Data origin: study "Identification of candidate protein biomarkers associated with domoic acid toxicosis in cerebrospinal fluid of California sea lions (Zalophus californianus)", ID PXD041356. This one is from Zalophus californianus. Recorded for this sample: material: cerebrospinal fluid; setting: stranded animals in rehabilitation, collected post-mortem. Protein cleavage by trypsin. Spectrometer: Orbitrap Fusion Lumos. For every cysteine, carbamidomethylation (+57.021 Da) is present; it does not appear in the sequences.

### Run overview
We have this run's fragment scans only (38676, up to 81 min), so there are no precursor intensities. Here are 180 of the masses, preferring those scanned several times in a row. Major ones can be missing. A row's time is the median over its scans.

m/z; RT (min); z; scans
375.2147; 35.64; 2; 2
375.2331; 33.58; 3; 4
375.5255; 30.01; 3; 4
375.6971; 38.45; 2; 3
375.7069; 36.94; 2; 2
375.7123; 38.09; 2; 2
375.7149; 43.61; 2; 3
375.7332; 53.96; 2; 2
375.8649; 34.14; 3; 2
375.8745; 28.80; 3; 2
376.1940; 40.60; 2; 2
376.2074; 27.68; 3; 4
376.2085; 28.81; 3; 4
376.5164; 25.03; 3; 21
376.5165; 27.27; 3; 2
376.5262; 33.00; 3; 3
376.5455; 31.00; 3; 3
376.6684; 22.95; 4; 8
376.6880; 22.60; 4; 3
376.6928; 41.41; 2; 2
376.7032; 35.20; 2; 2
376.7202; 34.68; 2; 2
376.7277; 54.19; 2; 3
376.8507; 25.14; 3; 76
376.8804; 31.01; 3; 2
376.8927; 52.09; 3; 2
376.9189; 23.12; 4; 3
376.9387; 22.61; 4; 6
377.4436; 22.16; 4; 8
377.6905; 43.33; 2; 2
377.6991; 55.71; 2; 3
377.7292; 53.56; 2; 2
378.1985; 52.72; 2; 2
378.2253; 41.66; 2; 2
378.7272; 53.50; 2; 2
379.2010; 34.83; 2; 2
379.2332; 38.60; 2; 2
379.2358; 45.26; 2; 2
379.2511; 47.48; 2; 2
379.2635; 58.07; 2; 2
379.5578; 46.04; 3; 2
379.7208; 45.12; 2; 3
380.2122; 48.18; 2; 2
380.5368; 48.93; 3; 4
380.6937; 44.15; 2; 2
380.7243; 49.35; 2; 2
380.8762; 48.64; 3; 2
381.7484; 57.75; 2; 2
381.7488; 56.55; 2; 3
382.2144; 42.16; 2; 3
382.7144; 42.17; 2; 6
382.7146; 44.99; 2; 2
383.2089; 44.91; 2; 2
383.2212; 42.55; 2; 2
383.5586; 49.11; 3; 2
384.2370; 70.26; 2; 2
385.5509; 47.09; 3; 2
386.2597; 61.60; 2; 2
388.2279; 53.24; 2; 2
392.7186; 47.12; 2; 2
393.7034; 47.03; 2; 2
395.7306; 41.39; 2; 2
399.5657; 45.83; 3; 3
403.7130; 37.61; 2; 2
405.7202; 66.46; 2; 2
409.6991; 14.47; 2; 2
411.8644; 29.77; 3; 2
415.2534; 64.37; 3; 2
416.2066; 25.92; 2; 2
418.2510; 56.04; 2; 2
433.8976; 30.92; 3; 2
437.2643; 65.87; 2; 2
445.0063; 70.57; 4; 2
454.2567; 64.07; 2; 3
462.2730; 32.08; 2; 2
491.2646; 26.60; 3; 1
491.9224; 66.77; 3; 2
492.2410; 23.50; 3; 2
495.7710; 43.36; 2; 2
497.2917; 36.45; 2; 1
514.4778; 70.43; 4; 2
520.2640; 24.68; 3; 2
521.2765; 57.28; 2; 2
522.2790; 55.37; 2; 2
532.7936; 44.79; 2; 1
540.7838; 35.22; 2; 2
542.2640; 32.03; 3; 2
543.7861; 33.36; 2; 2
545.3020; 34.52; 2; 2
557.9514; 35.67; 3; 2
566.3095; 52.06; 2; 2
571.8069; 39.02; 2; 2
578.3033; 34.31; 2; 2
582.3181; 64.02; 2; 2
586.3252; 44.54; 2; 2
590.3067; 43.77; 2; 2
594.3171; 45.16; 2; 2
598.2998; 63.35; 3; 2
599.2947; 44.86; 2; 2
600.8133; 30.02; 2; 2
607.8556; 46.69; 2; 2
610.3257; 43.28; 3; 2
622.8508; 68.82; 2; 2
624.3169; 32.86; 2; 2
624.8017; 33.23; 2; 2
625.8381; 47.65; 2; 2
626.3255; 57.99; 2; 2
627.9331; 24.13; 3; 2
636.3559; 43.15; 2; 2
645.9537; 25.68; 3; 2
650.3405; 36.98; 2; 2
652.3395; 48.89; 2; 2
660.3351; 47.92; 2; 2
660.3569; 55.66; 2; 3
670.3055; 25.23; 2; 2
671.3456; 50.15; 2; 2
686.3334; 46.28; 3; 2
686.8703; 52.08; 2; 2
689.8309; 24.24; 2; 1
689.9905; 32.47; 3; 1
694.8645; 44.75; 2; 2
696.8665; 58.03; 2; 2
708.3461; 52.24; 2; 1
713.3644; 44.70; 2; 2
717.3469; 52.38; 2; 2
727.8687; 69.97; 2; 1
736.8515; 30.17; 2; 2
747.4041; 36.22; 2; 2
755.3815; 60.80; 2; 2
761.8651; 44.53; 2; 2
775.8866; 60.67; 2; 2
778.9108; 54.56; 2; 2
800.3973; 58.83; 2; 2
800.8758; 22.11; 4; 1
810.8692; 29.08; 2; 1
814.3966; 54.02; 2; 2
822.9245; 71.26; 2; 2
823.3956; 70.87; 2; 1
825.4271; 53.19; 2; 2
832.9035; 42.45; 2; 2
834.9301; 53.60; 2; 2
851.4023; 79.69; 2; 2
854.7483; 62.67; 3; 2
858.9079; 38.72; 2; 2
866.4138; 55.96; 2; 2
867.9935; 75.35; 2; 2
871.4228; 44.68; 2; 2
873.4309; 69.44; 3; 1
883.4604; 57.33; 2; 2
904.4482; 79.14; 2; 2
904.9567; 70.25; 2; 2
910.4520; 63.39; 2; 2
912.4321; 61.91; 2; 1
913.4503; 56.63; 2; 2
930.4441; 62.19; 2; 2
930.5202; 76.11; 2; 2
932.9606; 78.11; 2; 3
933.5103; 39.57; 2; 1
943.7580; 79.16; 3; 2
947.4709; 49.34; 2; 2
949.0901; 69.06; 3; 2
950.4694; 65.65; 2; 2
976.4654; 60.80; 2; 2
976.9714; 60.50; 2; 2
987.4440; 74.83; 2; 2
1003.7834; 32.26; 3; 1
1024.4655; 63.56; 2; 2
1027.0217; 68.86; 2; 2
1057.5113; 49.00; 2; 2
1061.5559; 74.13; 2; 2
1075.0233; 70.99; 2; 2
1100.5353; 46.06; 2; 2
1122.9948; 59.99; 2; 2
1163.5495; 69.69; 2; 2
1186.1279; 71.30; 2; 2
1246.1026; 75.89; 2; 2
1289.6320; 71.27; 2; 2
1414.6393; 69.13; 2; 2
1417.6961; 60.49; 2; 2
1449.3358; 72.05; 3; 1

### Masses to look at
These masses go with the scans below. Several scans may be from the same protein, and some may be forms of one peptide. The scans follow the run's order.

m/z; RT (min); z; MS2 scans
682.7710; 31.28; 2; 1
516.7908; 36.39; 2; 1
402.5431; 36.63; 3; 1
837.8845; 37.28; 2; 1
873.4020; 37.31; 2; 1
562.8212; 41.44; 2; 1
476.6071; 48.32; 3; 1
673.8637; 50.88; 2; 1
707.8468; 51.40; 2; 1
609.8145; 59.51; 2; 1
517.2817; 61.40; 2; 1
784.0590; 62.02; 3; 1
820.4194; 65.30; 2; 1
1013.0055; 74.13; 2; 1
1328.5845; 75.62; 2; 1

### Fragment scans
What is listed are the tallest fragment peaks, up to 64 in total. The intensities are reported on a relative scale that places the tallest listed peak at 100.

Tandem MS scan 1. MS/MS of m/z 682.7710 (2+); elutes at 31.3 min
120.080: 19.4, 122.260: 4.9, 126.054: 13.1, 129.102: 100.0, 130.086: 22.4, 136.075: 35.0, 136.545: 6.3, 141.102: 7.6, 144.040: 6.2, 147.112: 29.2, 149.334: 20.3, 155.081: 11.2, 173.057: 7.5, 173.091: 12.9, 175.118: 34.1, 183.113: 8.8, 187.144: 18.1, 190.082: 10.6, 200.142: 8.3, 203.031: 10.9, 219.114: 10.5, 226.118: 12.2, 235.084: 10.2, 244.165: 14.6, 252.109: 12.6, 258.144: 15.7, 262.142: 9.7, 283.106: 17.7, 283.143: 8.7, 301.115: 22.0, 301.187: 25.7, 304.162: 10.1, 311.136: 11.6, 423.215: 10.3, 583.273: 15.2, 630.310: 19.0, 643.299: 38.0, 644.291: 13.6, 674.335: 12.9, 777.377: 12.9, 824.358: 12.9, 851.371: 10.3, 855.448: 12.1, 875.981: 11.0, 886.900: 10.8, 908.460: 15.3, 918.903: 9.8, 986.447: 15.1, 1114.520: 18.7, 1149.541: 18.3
Peptide call: no reliable match

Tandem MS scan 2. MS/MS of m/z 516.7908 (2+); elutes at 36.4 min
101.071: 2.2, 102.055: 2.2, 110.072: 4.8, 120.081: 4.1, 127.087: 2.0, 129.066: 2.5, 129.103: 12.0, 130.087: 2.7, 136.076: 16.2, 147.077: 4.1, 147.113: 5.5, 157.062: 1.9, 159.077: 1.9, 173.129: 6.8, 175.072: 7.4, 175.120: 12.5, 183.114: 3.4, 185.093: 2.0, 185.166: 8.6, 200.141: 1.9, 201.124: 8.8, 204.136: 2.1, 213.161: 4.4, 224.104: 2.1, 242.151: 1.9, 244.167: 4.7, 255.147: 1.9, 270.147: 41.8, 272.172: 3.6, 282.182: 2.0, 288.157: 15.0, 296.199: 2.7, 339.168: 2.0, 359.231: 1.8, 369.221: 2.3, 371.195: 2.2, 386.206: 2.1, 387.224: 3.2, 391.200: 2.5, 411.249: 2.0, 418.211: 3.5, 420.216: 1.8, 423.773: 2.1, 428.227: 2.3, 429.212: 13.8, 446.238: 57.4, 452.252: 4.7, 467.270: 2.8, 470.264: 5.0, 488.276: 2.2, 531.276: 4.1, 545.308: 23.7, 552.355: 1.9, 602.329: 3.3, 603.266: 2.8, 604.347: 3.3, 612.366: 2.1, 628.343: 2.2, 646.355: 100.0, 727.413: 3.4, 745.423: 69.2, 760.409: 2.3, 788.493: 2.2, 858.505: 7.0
Peptide call: TVSVLTQER [65%]; alternatively TVVSLTQER [10%]
Marked peaks, taking the likeliest candidate:
646.355  y5
745.423  y6
270.147  b3-H2O
288.157  b3
175.120  y1
201.124  b2
185.166  int VL-CO
173.129  a2
213.161  int VL
183.114  b2-H2O
727.413  y6-H2O
387.224  b4
102.055  immonium E
628.343  y5-H2O
101.071  immonium Q
359.231  a4

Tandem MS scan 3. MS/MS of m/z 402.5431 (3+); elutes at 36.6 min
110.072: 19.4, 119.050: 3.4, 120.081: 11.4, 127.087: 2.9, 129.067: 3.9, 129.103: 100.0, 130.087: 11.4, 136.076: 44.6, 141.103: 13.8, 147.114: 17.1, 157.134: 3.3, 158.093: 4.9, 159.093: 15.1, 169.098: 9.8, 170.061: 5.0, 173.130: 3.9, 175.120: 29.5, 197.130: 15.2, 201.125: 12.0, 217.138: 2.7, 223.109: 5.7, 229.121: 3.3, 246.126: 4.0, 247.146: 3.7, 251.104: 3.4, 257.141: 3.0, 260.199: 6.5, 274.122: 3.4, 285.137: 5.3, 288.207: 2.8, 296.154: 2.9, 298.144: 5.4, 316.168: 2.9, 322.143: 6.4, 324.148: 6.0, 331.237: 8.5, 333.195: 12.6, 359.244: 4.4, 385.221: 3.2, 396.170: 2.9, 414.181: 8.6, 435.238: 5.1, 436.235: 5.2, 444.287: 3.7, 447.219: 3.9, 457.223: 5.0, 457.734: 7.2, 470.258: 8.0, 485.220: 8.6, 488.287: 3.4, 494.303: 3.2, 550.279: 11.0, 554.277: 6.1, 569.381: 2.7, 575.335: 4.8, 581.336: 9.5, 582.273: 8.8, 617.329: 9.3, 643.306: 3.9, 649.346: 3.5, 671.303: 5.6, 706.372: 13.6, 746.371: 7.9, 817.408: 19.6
Peptide call: YKPAEFHWK [99%]
Protein: Calsyntenin-1 (CLSTN1, A0A6J2DKL7)
Marked peaks:
129.103  y1-H2O
136.076  immonium Y
817.408  y6
110.072  immonium H
147.114  y1
159.093  immonium W
333.195  y2
130.087  y1-NH3
120.081  immonium F
617.329  y4
582.273  int PAEFH
485.220  int AEFH
414.181  int EFH
470.258  y3
746.371  y5
457.734  y7(2+)
298.144  int PAE
316.168  y2-NH3
396.170  int EFH-H2O

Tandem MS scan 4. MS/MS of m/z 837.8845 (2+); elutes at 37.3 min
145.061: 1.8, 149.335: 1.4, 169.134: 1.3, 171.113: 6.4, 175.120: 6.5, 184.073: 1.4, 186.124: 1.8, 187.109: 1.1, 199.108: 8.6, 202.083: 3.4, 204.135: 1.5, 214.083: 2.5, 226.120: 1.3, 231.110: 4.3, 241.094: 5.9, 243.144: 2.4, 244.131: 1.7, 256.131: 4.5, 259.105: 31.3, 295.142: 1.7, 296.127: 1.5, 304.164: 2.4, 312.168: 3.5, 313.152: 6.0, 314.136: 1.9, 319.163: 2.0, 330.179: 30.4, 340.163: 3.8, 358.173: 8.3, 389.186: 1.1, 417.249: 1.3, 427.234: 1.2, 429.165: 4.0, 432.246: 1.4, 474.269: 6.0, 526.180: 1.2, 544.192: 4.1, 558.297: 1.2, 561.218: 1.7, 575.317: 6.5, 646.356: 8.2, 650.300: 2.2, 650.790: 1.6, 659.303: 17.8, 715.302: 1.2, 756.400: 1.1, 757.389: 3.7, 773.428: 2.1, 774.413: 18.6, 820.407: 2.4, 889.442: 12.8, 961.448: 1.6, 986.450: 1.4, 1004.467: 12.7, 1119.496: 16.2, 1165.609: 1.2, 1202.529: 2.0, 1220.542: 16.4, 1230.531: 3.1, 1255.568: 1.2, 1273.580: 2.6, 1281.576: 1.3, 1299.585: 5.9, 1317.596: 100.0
Peptide call: SGGGVPTDDDQATGLER [99%]
Protein: Cytochrome c oxidase subunit 5B, mitochondrial (LOC113937506, A0A6J2FF90)
Marked peaks:
1317.596  y12
259.105  b4
330.179  a5
774.413  y7
659.303  y12(2+)
1220.542  y11
1119.496  y10
889.442  y8
1004.467  y9
199.108  int PT
358.173  b5
646.356  y6
175.120  y1
575.317  y5
171.113  int GL
474.269  y4
241.094  b4-H2O
1299.585  y12-H2O
231.110  a4
544.192  int PTDDD
429.165  int PTDD
340.163  b5-H2O
757.389  y7-NH3
202.083  b3
304.164  y2
650.300  y12-H2O(2+)
1202.529  y11-H2O
314.136  int PTD
145.061  b2
650.790  y12-NH3(2+)
296.127  int PTD-H2O
986.450  y9-H2O
184.073  b3-H2O
417.249  y3
756.400  y7-H2O

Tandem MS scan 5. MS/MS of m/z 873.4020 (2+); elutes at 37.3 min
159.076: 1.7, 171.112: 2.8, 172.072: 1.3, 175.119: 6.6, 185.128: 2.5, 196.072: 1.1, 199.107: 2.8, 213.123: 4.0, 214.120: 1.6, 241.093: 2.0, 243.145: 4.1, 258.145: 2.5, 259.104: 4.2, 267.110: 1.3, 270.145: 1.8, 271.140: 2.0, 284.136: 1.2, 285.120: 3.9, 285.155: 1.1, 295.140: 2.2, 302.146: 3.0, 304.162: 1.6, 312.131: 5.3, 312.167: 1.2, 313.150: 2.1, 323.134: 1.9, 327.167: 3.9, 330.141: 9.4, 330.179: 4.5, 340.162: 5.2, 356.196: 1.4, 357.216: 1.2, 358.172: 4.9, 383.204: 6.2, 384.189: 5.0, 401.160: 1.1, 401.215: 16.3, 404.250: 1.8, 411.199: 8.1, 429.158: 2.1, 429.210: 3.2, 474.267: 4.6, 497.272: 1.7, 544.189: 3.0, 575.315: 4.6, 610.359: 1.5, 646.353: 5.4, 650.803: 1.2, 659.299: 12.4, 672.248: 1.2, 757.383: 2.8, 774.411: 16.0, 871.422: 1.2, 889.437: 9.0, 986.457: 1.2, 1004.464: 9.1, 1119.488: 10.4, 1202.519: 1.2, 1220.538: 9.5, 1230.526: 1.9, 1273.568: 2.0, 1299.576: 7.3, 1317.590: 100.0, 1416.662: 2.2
Relative to scan 4, the neutral mass is about 71.04 Da heavier. Shared peaks include scan 4's y6, y7, y8, y9, y10, y11, y12 and y12(2+). Shifted by that mass: scan 4's b4 to 330.141 (b5 here), b5 to 429.210 (b6 here).
Peptide call: ASGGGVPTDDDQATGLER [99%]
Protein: Cytochrome c oxidase subunit 5B, mitochondrial (LOC113937506, A0A6J2FF90)
Marked peaks:
1317.590  y12
401.215  a6
774.411  y7
659.299  y12(2+)
1119.488  y10
1220.538  y11
330.141  b5
1004.464  y9
889.437  y8
411.199  b6-H2O
1299.576  y12-H2O
175.119  y1
646.353  y6
312.131  b5-H2O
358.172  int QATG
474.267  y4
575.315  y5
259.104  int SGGG
429.210  b6
544.189  int PTDDD
302.146  a5
757.383  y7-NH3
199.107  int PT
171.112  int GL
1416.662  y13
271.140  int GGGV
159.076  b2
214.120  int GGV
304.162  y2
172.072  int GGG
672.248  int PTDDDQ
871.422  y8-H2O
1202.519  y11-H2O
986.457  y9-H2O

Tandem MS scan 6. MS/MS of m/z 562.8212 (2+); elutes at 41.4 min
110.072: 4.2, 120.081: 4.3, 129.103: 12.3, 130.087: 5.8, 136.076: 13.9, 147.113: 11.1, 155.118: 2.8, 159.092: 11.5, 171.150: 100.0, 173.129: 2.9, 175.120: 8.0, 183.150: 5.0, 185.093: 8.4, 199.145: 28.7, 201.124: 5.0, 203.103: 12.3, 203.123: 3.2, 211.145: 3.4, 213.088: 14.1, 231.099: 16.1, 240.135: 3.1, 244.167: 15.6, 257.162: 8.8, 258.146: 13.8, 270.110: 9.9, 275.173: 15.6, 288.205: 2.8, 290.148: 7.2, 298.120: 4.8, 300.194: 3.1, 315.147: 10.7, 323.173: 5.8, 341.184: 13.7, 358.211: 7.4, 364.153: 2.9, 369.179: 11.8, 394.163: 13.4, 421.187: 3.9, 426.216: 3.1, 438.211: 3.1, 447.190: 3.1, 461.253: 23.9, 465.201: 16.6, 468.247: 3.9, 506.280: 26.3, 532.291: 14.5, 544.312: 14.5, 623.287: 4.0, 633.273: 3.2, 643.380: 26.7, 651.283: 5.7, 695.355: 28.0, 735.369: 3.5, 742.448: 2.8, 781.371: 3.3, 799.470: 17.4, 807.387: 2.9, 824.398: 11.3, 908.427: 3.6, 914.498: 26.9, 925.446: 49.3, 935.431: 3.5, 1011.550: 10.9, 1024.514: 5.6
Peptide call: IPDGVVSVNPK [99%]
Protein: Calsyntenin-1 (CLSTN1, A0A6J2DKL7)
Marked peaks:
914.498  y9
643.380  y6
506.280  y10(2+)
799.470  y8
244.167  y2
544.312  y5
341.184  y3-NH3
129.103  y1-H2O
369.179  int PDGV
147.113  y1
1011.550  y10
270.110  int PDG
358.211  y3
130.087  y1-NH3
183.150  a2
468.247  int PDGVV
211.145  b2
742.448  y7
Apparently also in the isolation window: VVTEYAWQK (2+, m/z 562.30): b2 199.145, y2 275.173, b3 300.194, y3 461.253, y4 532.291, y5 695.355, y6 824.398, y7 925.446, y8 1024.514

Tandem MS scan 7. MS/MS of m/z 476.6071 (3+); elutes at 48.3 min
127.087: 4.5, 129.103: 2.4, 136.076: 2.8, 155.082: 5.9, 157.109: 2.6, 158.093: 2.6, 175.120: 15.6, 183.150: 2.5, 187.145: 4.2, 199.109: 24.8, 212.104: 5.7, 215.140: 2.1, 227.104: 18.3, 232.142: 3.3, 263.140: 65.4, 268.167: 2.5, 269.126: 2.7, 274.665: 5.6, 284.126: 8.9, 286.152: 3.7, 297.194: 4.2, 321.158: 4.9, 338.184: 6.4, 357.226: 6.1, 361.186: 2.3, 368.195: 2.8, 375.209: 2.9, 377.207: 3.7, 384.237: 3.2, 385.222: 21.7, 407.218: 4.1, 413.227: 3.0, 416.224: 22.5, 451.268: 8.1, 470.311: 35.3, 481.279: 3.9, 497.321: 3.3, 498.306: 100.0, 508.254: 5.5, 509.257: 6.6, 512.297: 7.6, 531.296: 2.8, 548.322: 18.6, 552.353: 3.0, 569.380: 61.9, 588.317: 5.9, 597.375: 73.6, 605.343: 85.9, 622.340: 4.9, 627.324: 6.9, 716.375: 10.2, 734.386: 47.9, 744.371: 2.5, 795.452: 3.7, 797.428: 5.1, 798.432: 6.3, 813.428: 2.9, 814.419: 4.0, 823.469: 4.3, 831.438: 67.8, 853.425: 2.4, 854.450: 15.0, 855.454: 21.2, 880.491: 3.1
Peptide call: not identified

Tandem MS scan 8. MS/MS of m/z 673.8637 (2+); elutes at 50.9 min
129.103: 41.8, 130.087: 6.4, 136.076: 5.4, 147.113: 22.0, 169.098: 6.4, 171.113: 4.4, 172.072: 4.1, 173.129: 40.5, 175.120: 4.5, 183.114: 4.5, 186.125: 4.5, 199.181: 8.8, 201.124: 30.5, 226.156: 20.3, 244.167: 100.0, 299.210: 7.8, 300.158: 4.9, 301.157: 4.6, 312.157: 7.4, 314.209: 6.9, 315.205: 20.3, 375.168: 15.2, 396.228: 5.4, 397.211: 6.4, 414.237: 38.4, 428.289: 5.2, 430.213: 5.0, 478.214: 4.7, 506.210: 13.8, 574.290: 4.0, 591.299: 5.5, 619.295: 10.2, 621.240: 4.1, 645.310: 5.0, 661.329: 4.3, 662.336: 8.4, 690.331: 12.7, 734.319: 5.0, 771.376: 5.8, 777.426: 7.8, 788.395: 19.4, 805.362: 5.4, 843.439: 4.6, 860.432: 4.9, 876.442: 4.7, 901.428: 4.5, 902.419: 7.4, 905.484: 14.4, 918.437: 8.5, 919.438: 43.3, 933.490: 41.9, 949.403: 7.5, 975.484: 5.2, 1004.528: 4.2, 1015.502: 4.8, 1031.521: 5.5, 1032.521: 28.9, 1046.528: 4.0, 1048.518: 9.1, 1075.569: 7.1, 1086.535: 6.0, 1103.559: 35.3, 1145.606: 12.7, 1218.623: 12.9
Peptide call: KGLDPYNMLAPK [99%]
Protein: Cytochrome c oxidase subunit 5B, mitochondrial (LOC113937506, A0A6J2FF90)
Marked peaks:
244.167  y2
919.438  b8
933.490  y8
129.103  y1-H2O
414.237  b4
1103.559  b10
1032.521  b9
147.113  y1
315.205  y3
226.156  y2-H2O
788.395  b7
375.168  int PYN
506.210  int PYNM
1218.623  y11
690.331  int PYNMLA
619.295  int PYNML
1048.518  y9
299.210  b3
902.419  b8-NH3
1075.569  a10
169.098  b2-NH3
130.087  y1-NH3
397.211  b4-NH3
1086.535  b10-NH3
771.376  b7-NH3
396.228  b4-H2O
136.076  immonium Y
428.289  y4
430.213  int NMLA
1015.502  b9-NH3
901.428  b8-H2O
186.125  b2
171.113  int GL
1004.528  a9
Apparently also in the isolation window: TVIIEQSWGSPK (2+, m/z 672.86): b2 201.124, b3 314.209, y6 661.329, y8 918.437, y9 1031.521

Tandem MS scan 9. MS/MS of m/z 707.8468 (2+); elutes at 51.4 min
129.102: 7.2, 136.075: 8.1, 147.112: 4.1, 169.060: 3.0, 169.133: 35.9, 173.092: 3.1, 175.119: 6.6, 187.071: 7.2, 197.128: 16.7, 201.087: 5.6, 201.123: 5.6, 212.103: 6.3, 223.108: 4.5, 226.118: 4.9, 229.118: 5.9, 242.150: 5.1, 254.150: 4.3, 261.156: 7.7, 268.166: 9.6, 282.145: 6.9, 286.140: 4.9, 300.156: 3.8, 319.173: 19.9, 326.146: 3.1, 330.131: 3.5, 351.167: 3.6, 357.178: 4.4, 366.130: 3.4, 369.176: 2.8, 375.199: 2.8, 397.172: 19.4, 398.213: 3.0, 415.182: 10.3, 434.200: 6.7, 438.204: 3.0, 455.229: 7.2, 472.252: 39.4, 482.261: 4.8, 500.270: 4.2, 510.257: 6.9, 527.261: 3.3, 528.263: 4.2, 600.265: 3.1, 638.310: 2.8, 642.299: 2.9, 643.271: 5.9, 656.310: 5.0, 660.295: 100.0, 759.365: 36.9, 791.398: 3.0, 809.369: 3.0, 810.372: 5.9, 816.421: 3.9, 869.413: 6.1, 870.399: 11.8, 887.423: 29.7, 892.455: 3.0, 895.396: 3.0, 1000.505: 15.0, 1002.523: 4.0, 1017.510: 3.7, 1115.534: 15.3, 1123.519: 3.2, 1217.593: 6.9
Peptide call: EGLDLQVPEDSGR [99%]
Protein: Calsyntenin-1 (CLSTN1, A0A6J2DKL7)
Marked peaks:
660.295  y6
759.365  y7
169.133  int VP-CO
887.423  y8
319.173  y3
397.172  b4-H2O
197.128  int VP
1115.534  y10
1000.505  y9
870.399  y8-NH3
415.182  b4
187.071  b2
282.145  b3-H2O
510.257  b5-H2O
434.200  y4
175.119  y1
869.413  y8-H2O
643.271  y6-NH3
229.118  int LD
201.123  int LD-CO
242.150  int LQ
286.140  int GLD
357.178  int DLQ
500.270  a5
528.263  b5
300.156  b3
169.060  b2-H2O
638.310  b6-H2O

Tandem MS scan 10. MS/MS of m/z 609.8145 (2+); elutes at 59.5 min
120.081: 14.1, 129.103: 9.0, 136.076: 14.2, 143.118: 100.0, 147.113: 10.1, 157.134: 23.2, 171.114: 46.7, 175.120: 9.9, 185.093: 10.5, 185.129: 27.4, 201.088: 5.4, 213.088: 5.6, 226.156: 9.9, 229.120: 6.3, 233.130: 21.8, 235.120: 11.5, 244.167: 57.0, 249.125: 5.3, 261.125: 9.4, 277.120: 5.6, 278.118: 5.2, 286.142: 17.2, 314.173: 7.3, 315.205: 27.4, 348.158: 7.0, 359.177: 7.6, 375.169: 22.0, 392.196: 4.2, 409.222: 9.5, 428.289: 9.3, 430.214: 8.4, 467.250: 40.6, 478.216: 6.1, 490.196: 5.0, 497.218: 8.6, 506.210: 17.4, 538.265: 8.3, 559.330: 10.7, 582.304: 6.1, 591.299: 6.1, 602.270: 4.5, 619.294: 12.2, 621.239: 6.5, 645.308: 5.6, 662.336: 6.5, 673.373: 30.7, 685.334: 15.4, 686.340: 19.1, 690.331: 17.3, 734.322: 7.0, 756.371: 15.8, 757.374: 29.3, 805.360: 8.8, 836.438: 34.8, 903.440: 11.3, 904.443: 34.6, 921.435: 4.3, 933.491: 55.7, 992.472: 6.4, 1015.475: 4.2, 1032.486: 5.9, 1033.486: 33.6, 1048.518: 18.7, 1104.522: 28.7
Compared with scan 8, this peptide measures about 128.10 Da lighter. The peaks in common include that scan's y1, y2, y3, y4, y8 and y9. Shifted by that mass: that scan's b3 to 171.114 (b2 here), b4 to 286.142 (b3 here).
Peptide call: GLDPYNMLAPK [99%]
Protein: Cytochrome c oxidase subunit 5B, mitochondrial (LOC113937506, A0A6J2FF90)
Marked peaks:
143.118  a2
244.167  y2
933.491  y8
171.114  b2
467.250  y8(2+)
836.438  y7
673.373  y6
315.205  y3
375.169  int PYN
233.130  int PY-CO
1048.518  y9
506.210  int PYNM
690.331  int PYNMLA
286.142  b3
136.076  immonium Y
619.294  int PYNML
559.330  y5
185.093  int DP-CO
147.113  y1
226.156  y2-H2O
261.125  int PY
428.289  y4
129.103  y1-H2O
430.214  int NMLA
359.177  int NML
229.120  int LD
213.088  int DP
490.196  int DPYN
Apparently also in the isolation window: IAEFAFEYAR (2+, m/z 608.81): y1 175.120, b2 185.129, b3 314.173, y3 409.222, y4 538.265, y5 685.334, y6 756.371, y7 903.440, y8 1032.486

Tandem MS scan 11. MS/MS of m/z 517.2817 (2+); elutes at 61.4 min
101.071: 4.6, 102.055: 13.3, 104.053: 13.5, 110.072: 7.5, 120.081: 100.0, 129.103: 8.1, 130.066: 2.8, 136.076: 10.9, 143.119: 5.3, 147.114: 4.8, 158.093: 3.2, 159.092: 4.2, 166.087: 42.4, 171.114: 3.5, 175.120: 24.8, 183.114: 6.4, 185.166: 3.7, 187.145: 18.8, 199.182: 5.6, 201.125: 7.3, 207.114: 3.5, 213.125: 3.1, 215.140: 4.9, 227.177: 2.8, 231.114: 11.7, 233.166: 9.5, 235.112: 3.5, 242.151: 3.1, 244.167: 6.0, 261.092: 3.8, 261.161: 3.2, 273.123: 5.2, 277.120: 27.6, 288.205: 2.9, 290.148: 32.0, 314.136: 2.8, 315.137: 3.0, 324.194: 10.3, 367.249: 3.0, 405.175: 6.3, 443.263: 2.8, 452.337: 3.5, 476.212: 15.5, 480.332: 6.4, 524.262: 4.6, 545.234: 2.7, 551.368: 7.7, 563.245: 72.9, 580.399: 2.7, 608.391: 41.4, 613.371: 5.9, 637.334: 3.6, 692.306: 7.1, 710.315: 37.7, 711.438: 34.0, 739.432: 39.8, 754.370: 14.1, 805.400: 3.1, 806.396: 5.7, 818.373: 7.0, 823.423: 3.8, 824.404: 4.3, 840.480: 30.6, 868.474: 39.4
Peptide call: RPIIAGMEF [99%]
Protein: Sphingosine 1-phosphate receptor 1 (S1PR1, A0A6P9FCV6)
Marked peaks:
120.081  immonium F
166.087  y1
608.391  b6
739.432  b7
868.474  b8
711.438  a7
840.480  a8
277.120  y2-H2O
104.053  immonium M
102.055  immonium E
551.368  b5
480.332  b4
452.337  a4
242.151  int IAG
367.249  b3
580.399  a6

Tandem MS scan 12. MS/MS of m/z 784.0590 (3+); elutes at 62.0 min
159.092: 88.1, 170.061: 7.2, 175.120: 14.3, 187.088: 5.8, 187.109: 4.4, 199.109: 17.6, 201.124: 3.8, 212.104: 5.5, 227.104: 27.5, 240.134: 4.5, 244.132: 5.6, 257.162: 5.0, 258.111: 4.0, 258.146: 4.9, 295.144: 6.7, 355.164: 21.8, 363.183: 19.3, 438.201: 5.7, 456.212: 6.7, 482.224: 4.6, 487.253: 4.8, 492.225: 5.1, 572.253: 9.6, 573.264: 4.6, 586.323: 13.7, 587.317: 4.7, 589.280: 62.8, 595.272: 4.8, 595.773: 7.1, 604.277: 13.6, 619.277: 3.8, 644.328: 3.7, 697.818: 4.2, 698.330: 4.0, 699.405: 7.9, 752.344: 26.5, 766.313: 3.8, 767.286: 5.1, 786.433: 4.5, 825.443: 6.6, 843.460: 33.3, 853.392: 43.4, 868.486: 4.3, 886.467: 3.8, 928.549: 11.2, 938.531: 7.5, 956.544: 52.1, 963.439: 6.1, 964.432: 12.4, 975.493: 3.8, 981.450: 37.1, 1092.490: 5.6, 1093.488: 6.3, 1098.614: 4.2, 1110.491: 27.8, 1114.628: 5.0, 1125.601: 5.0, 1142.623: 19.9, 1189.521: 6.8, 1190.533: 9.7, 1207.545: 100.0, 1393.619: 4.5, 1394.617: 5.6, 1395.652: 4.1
Peptide call: unknown

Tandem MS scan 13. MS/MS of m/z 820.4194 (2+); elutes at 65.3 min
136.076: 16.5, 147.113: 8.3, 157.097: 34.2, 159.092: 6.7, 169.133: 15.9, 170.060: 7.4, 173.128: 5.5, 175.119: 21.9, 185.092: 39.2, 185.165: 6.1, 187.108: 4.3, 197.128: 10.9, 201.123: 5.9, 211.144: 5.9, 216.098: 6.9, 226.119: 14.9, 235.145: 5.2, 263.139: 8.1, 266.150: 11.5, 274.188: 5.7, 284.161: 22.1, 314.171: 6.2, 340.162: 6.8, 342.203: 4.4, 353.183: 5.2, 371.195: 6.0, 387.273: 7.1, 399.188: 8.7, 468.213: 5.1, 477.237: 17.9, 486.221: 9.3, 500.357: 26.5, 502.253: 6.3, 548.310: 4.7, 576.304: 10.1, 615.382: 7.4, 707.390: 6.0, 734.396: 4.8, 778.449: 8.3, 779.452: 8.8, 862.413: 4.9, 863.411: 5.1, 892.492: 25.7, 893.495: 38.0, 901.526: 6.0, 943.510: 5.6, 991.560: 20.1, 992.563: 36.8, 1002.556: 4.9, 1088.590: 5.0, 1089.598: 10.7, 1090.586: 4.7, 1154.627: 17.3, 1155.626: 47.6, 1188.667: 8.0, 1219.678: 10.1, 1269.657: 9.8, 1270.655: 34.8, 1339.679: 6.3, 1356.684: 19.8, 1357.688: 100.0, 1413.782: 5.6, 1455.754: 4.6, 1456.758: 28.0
Peptide call: SPVSDYVNYDIIVR [99%]
Protein: Sphingosine 1-phosphate receptor 1 (S1PR1, A0A6P9FCV6)
Marked peaks:
185.092  b2
157.097  a2
500.357  y4
892.492  y7
284.161  b3
175.119  y1
991.560  y8
1356.684  y11
1154.627  y9
136.076  immonium Y
266.150  b3-H2O
1269.657  y10
486.221  b5
399.188  int PVSD
778.449  y6
615.382  y5
387.273  y3
371.195  b4
274.188  y2
353.183  b4-H2O
468.213  b5-H2O
1455.754  y12
342.203  int DII

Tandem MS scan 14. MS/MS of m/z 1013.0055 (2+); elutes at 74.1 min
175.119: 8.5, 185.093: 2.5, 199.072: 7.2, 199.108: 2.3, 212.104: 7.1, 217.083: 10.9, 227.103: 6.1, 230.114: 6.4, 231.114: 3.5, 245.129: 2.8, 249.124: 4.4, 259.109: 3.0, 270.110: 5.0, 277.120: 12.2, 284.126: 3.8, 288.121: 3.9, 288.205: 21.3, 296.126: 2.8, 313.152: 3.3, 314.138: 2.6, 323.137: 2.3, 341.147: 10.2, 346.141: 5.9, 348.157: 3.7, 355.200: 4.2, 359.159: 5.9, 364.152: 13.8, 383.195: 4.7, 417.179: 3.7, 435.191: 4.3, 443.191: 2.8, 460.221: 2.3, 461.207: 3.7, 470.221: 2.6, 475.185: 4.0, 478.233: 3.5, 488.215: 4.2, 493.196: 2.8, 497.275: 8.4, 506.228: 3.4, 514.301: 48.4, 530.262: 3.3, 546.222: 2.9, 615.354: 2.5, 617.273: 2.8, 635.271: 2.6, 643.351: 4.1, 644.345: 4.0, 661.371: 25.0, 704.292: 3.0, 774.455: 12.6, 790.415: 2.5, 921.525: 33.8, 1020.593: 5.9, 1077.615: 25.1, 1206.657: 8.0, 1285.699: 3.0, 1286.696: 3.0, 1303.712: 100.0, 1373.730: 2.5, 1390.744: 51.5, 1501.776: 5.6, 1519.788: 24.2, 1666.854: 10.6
Peptide call: AASEFESPEGVFLFPELR [99%]
Protein: Calsyntenin-1 (CLSTN1, A0A6J2DKL7)
Marked peaks:
1303.712  y11
1390.744  y12
514.301  y4
921.525  y7
1077.615  y9
661.371  y5
1519.788  y13
288.205  y2
364.152  int SEF
774.455  y6
277.120  int EF
217.083  int SE
1666.854  y14
341.147  b4-H2O
175.119  y1
497.275  y4-NH3
1206.657  y10
199.072  int SE-H2O
212.104  b3-H2O
230.114  b3
227.103  int PE
359.159  b4
346.141  int SEF-H2O
1020.593  y8
1501.776  y13-H2O
270.110  int ASE-H2O
383.195  int PEGV
249.124  int EF-CO
435.191  int ASEF
488.215  b5-H2O
643.351  int PEGVFL
644.345  y5-NH3
288.121  int ASE
284.126  int PEG
461.207  int FESP
478.233  a5
506.228  b5
530.262  int PEGVF
1286.696  y11-NH3
259.109  int EF-H2O
1285.699  y11-H2O
704.292  b7-H2O
245.129  int FP
296.126  int ESP-H2O
493.196  int SEFE
314.138  int ESP
635.271  b6
185.093  int SP
199.108  int PE-CO

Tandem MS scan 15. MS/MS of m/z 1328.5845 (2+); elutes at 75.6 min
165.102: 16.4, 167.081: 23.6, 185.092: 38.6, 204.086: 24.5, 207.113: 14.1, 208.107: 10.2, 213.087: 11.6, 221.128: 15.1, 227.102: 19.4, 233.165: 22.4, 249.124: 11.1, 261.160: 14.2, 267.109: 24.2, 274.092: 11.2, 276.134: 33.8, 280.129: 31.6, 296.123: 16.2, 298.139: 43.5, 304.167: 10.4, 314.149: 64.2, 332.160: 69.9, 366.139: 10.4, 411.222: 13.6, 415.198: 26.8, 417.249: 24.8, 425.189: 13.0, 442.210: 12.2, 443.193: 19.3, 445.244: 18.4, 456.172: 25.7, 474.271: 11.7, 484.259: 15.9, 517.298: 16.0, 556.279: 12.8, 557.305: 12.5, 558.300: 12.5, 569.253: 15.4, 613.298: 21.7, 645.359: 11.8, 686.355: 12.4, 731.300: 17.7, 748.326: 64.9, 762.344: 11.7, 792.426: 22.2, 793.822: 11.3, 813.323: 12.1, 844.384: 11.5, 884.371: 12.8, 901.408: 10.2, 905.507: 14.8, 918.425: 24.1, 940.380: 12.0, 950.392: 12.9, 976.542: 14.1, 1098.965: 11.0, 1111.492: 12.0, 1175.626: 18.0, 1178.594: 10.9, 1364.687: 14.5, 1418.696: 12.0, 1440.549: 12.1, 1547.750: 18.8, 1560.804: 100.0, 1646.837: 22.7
Peptide call: no peptide assigned

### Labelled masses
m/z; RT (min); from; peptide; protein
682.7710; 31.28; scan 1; unassigned; -
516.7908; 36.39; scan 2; TVSVLTQER (uncertain); -
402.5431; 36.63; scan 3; YKPAEFHWK; CLSTN1
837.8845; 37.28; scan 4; SGGGVPTDDDQATGLER; Cytochrome c oxidase subunit 5B, mitochondrial (A0A6J2FF90)
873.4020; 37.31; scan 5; ASGGGVPTDDDQATGLER; Cytochrome c oxidase subunit 5B, mitochondrial (A0A6J2FF90)
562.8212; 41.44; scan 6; IPDGVVSVNPK; CLSTN1
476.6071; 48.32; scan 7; unassigned; -
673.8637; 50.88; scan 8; KGLDPYNMLAPK; Cytochrome c oxidase subunit 5B, mitochondrial (A0A6J2FF90)
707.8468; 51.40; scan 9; EGLDLQVPEDSGR; CLSTN1
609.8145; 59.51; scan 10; GLDPYNMLAPK; Cytochrome c oxidase subunit 5B, mitochondrial (A0A6J2FF90)
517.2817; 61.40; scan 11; RPIIAGMEF; S1PR1
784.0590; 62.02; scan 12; unassigned; -
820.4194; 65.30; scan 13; SPVSDYVNYDIIVR; S1PR1
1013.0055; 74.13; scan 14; AASEFESPEGVFLFPELR; CLSTN1
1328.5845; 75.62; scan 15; unassigned; -

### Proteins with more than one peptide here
- Scans 3, 6, 9 and 14: 4 peptides of Calsyntenin-1 (CLSTN1, A0A6J2DKL7). These scans cover residues 373-383, 441-449, 563-575 and 666-683 of its 982 residues.
- Scans 4, 5, 8 and 10: 4 peptides of Cytochrome c oxidase subunit 5B, mitochondrial (LOC113937506, A0A6J2FF90). These scans cover residues 32-49 and 57-68 of its 129 residues.
- Scans 11 and 13: 2 peptides of Sphingosine 1-phosphate receptor 1 (S1PR1, A0A6P9FCV6). These scans cover residues 14-27 and 342-350 of its 382 residues.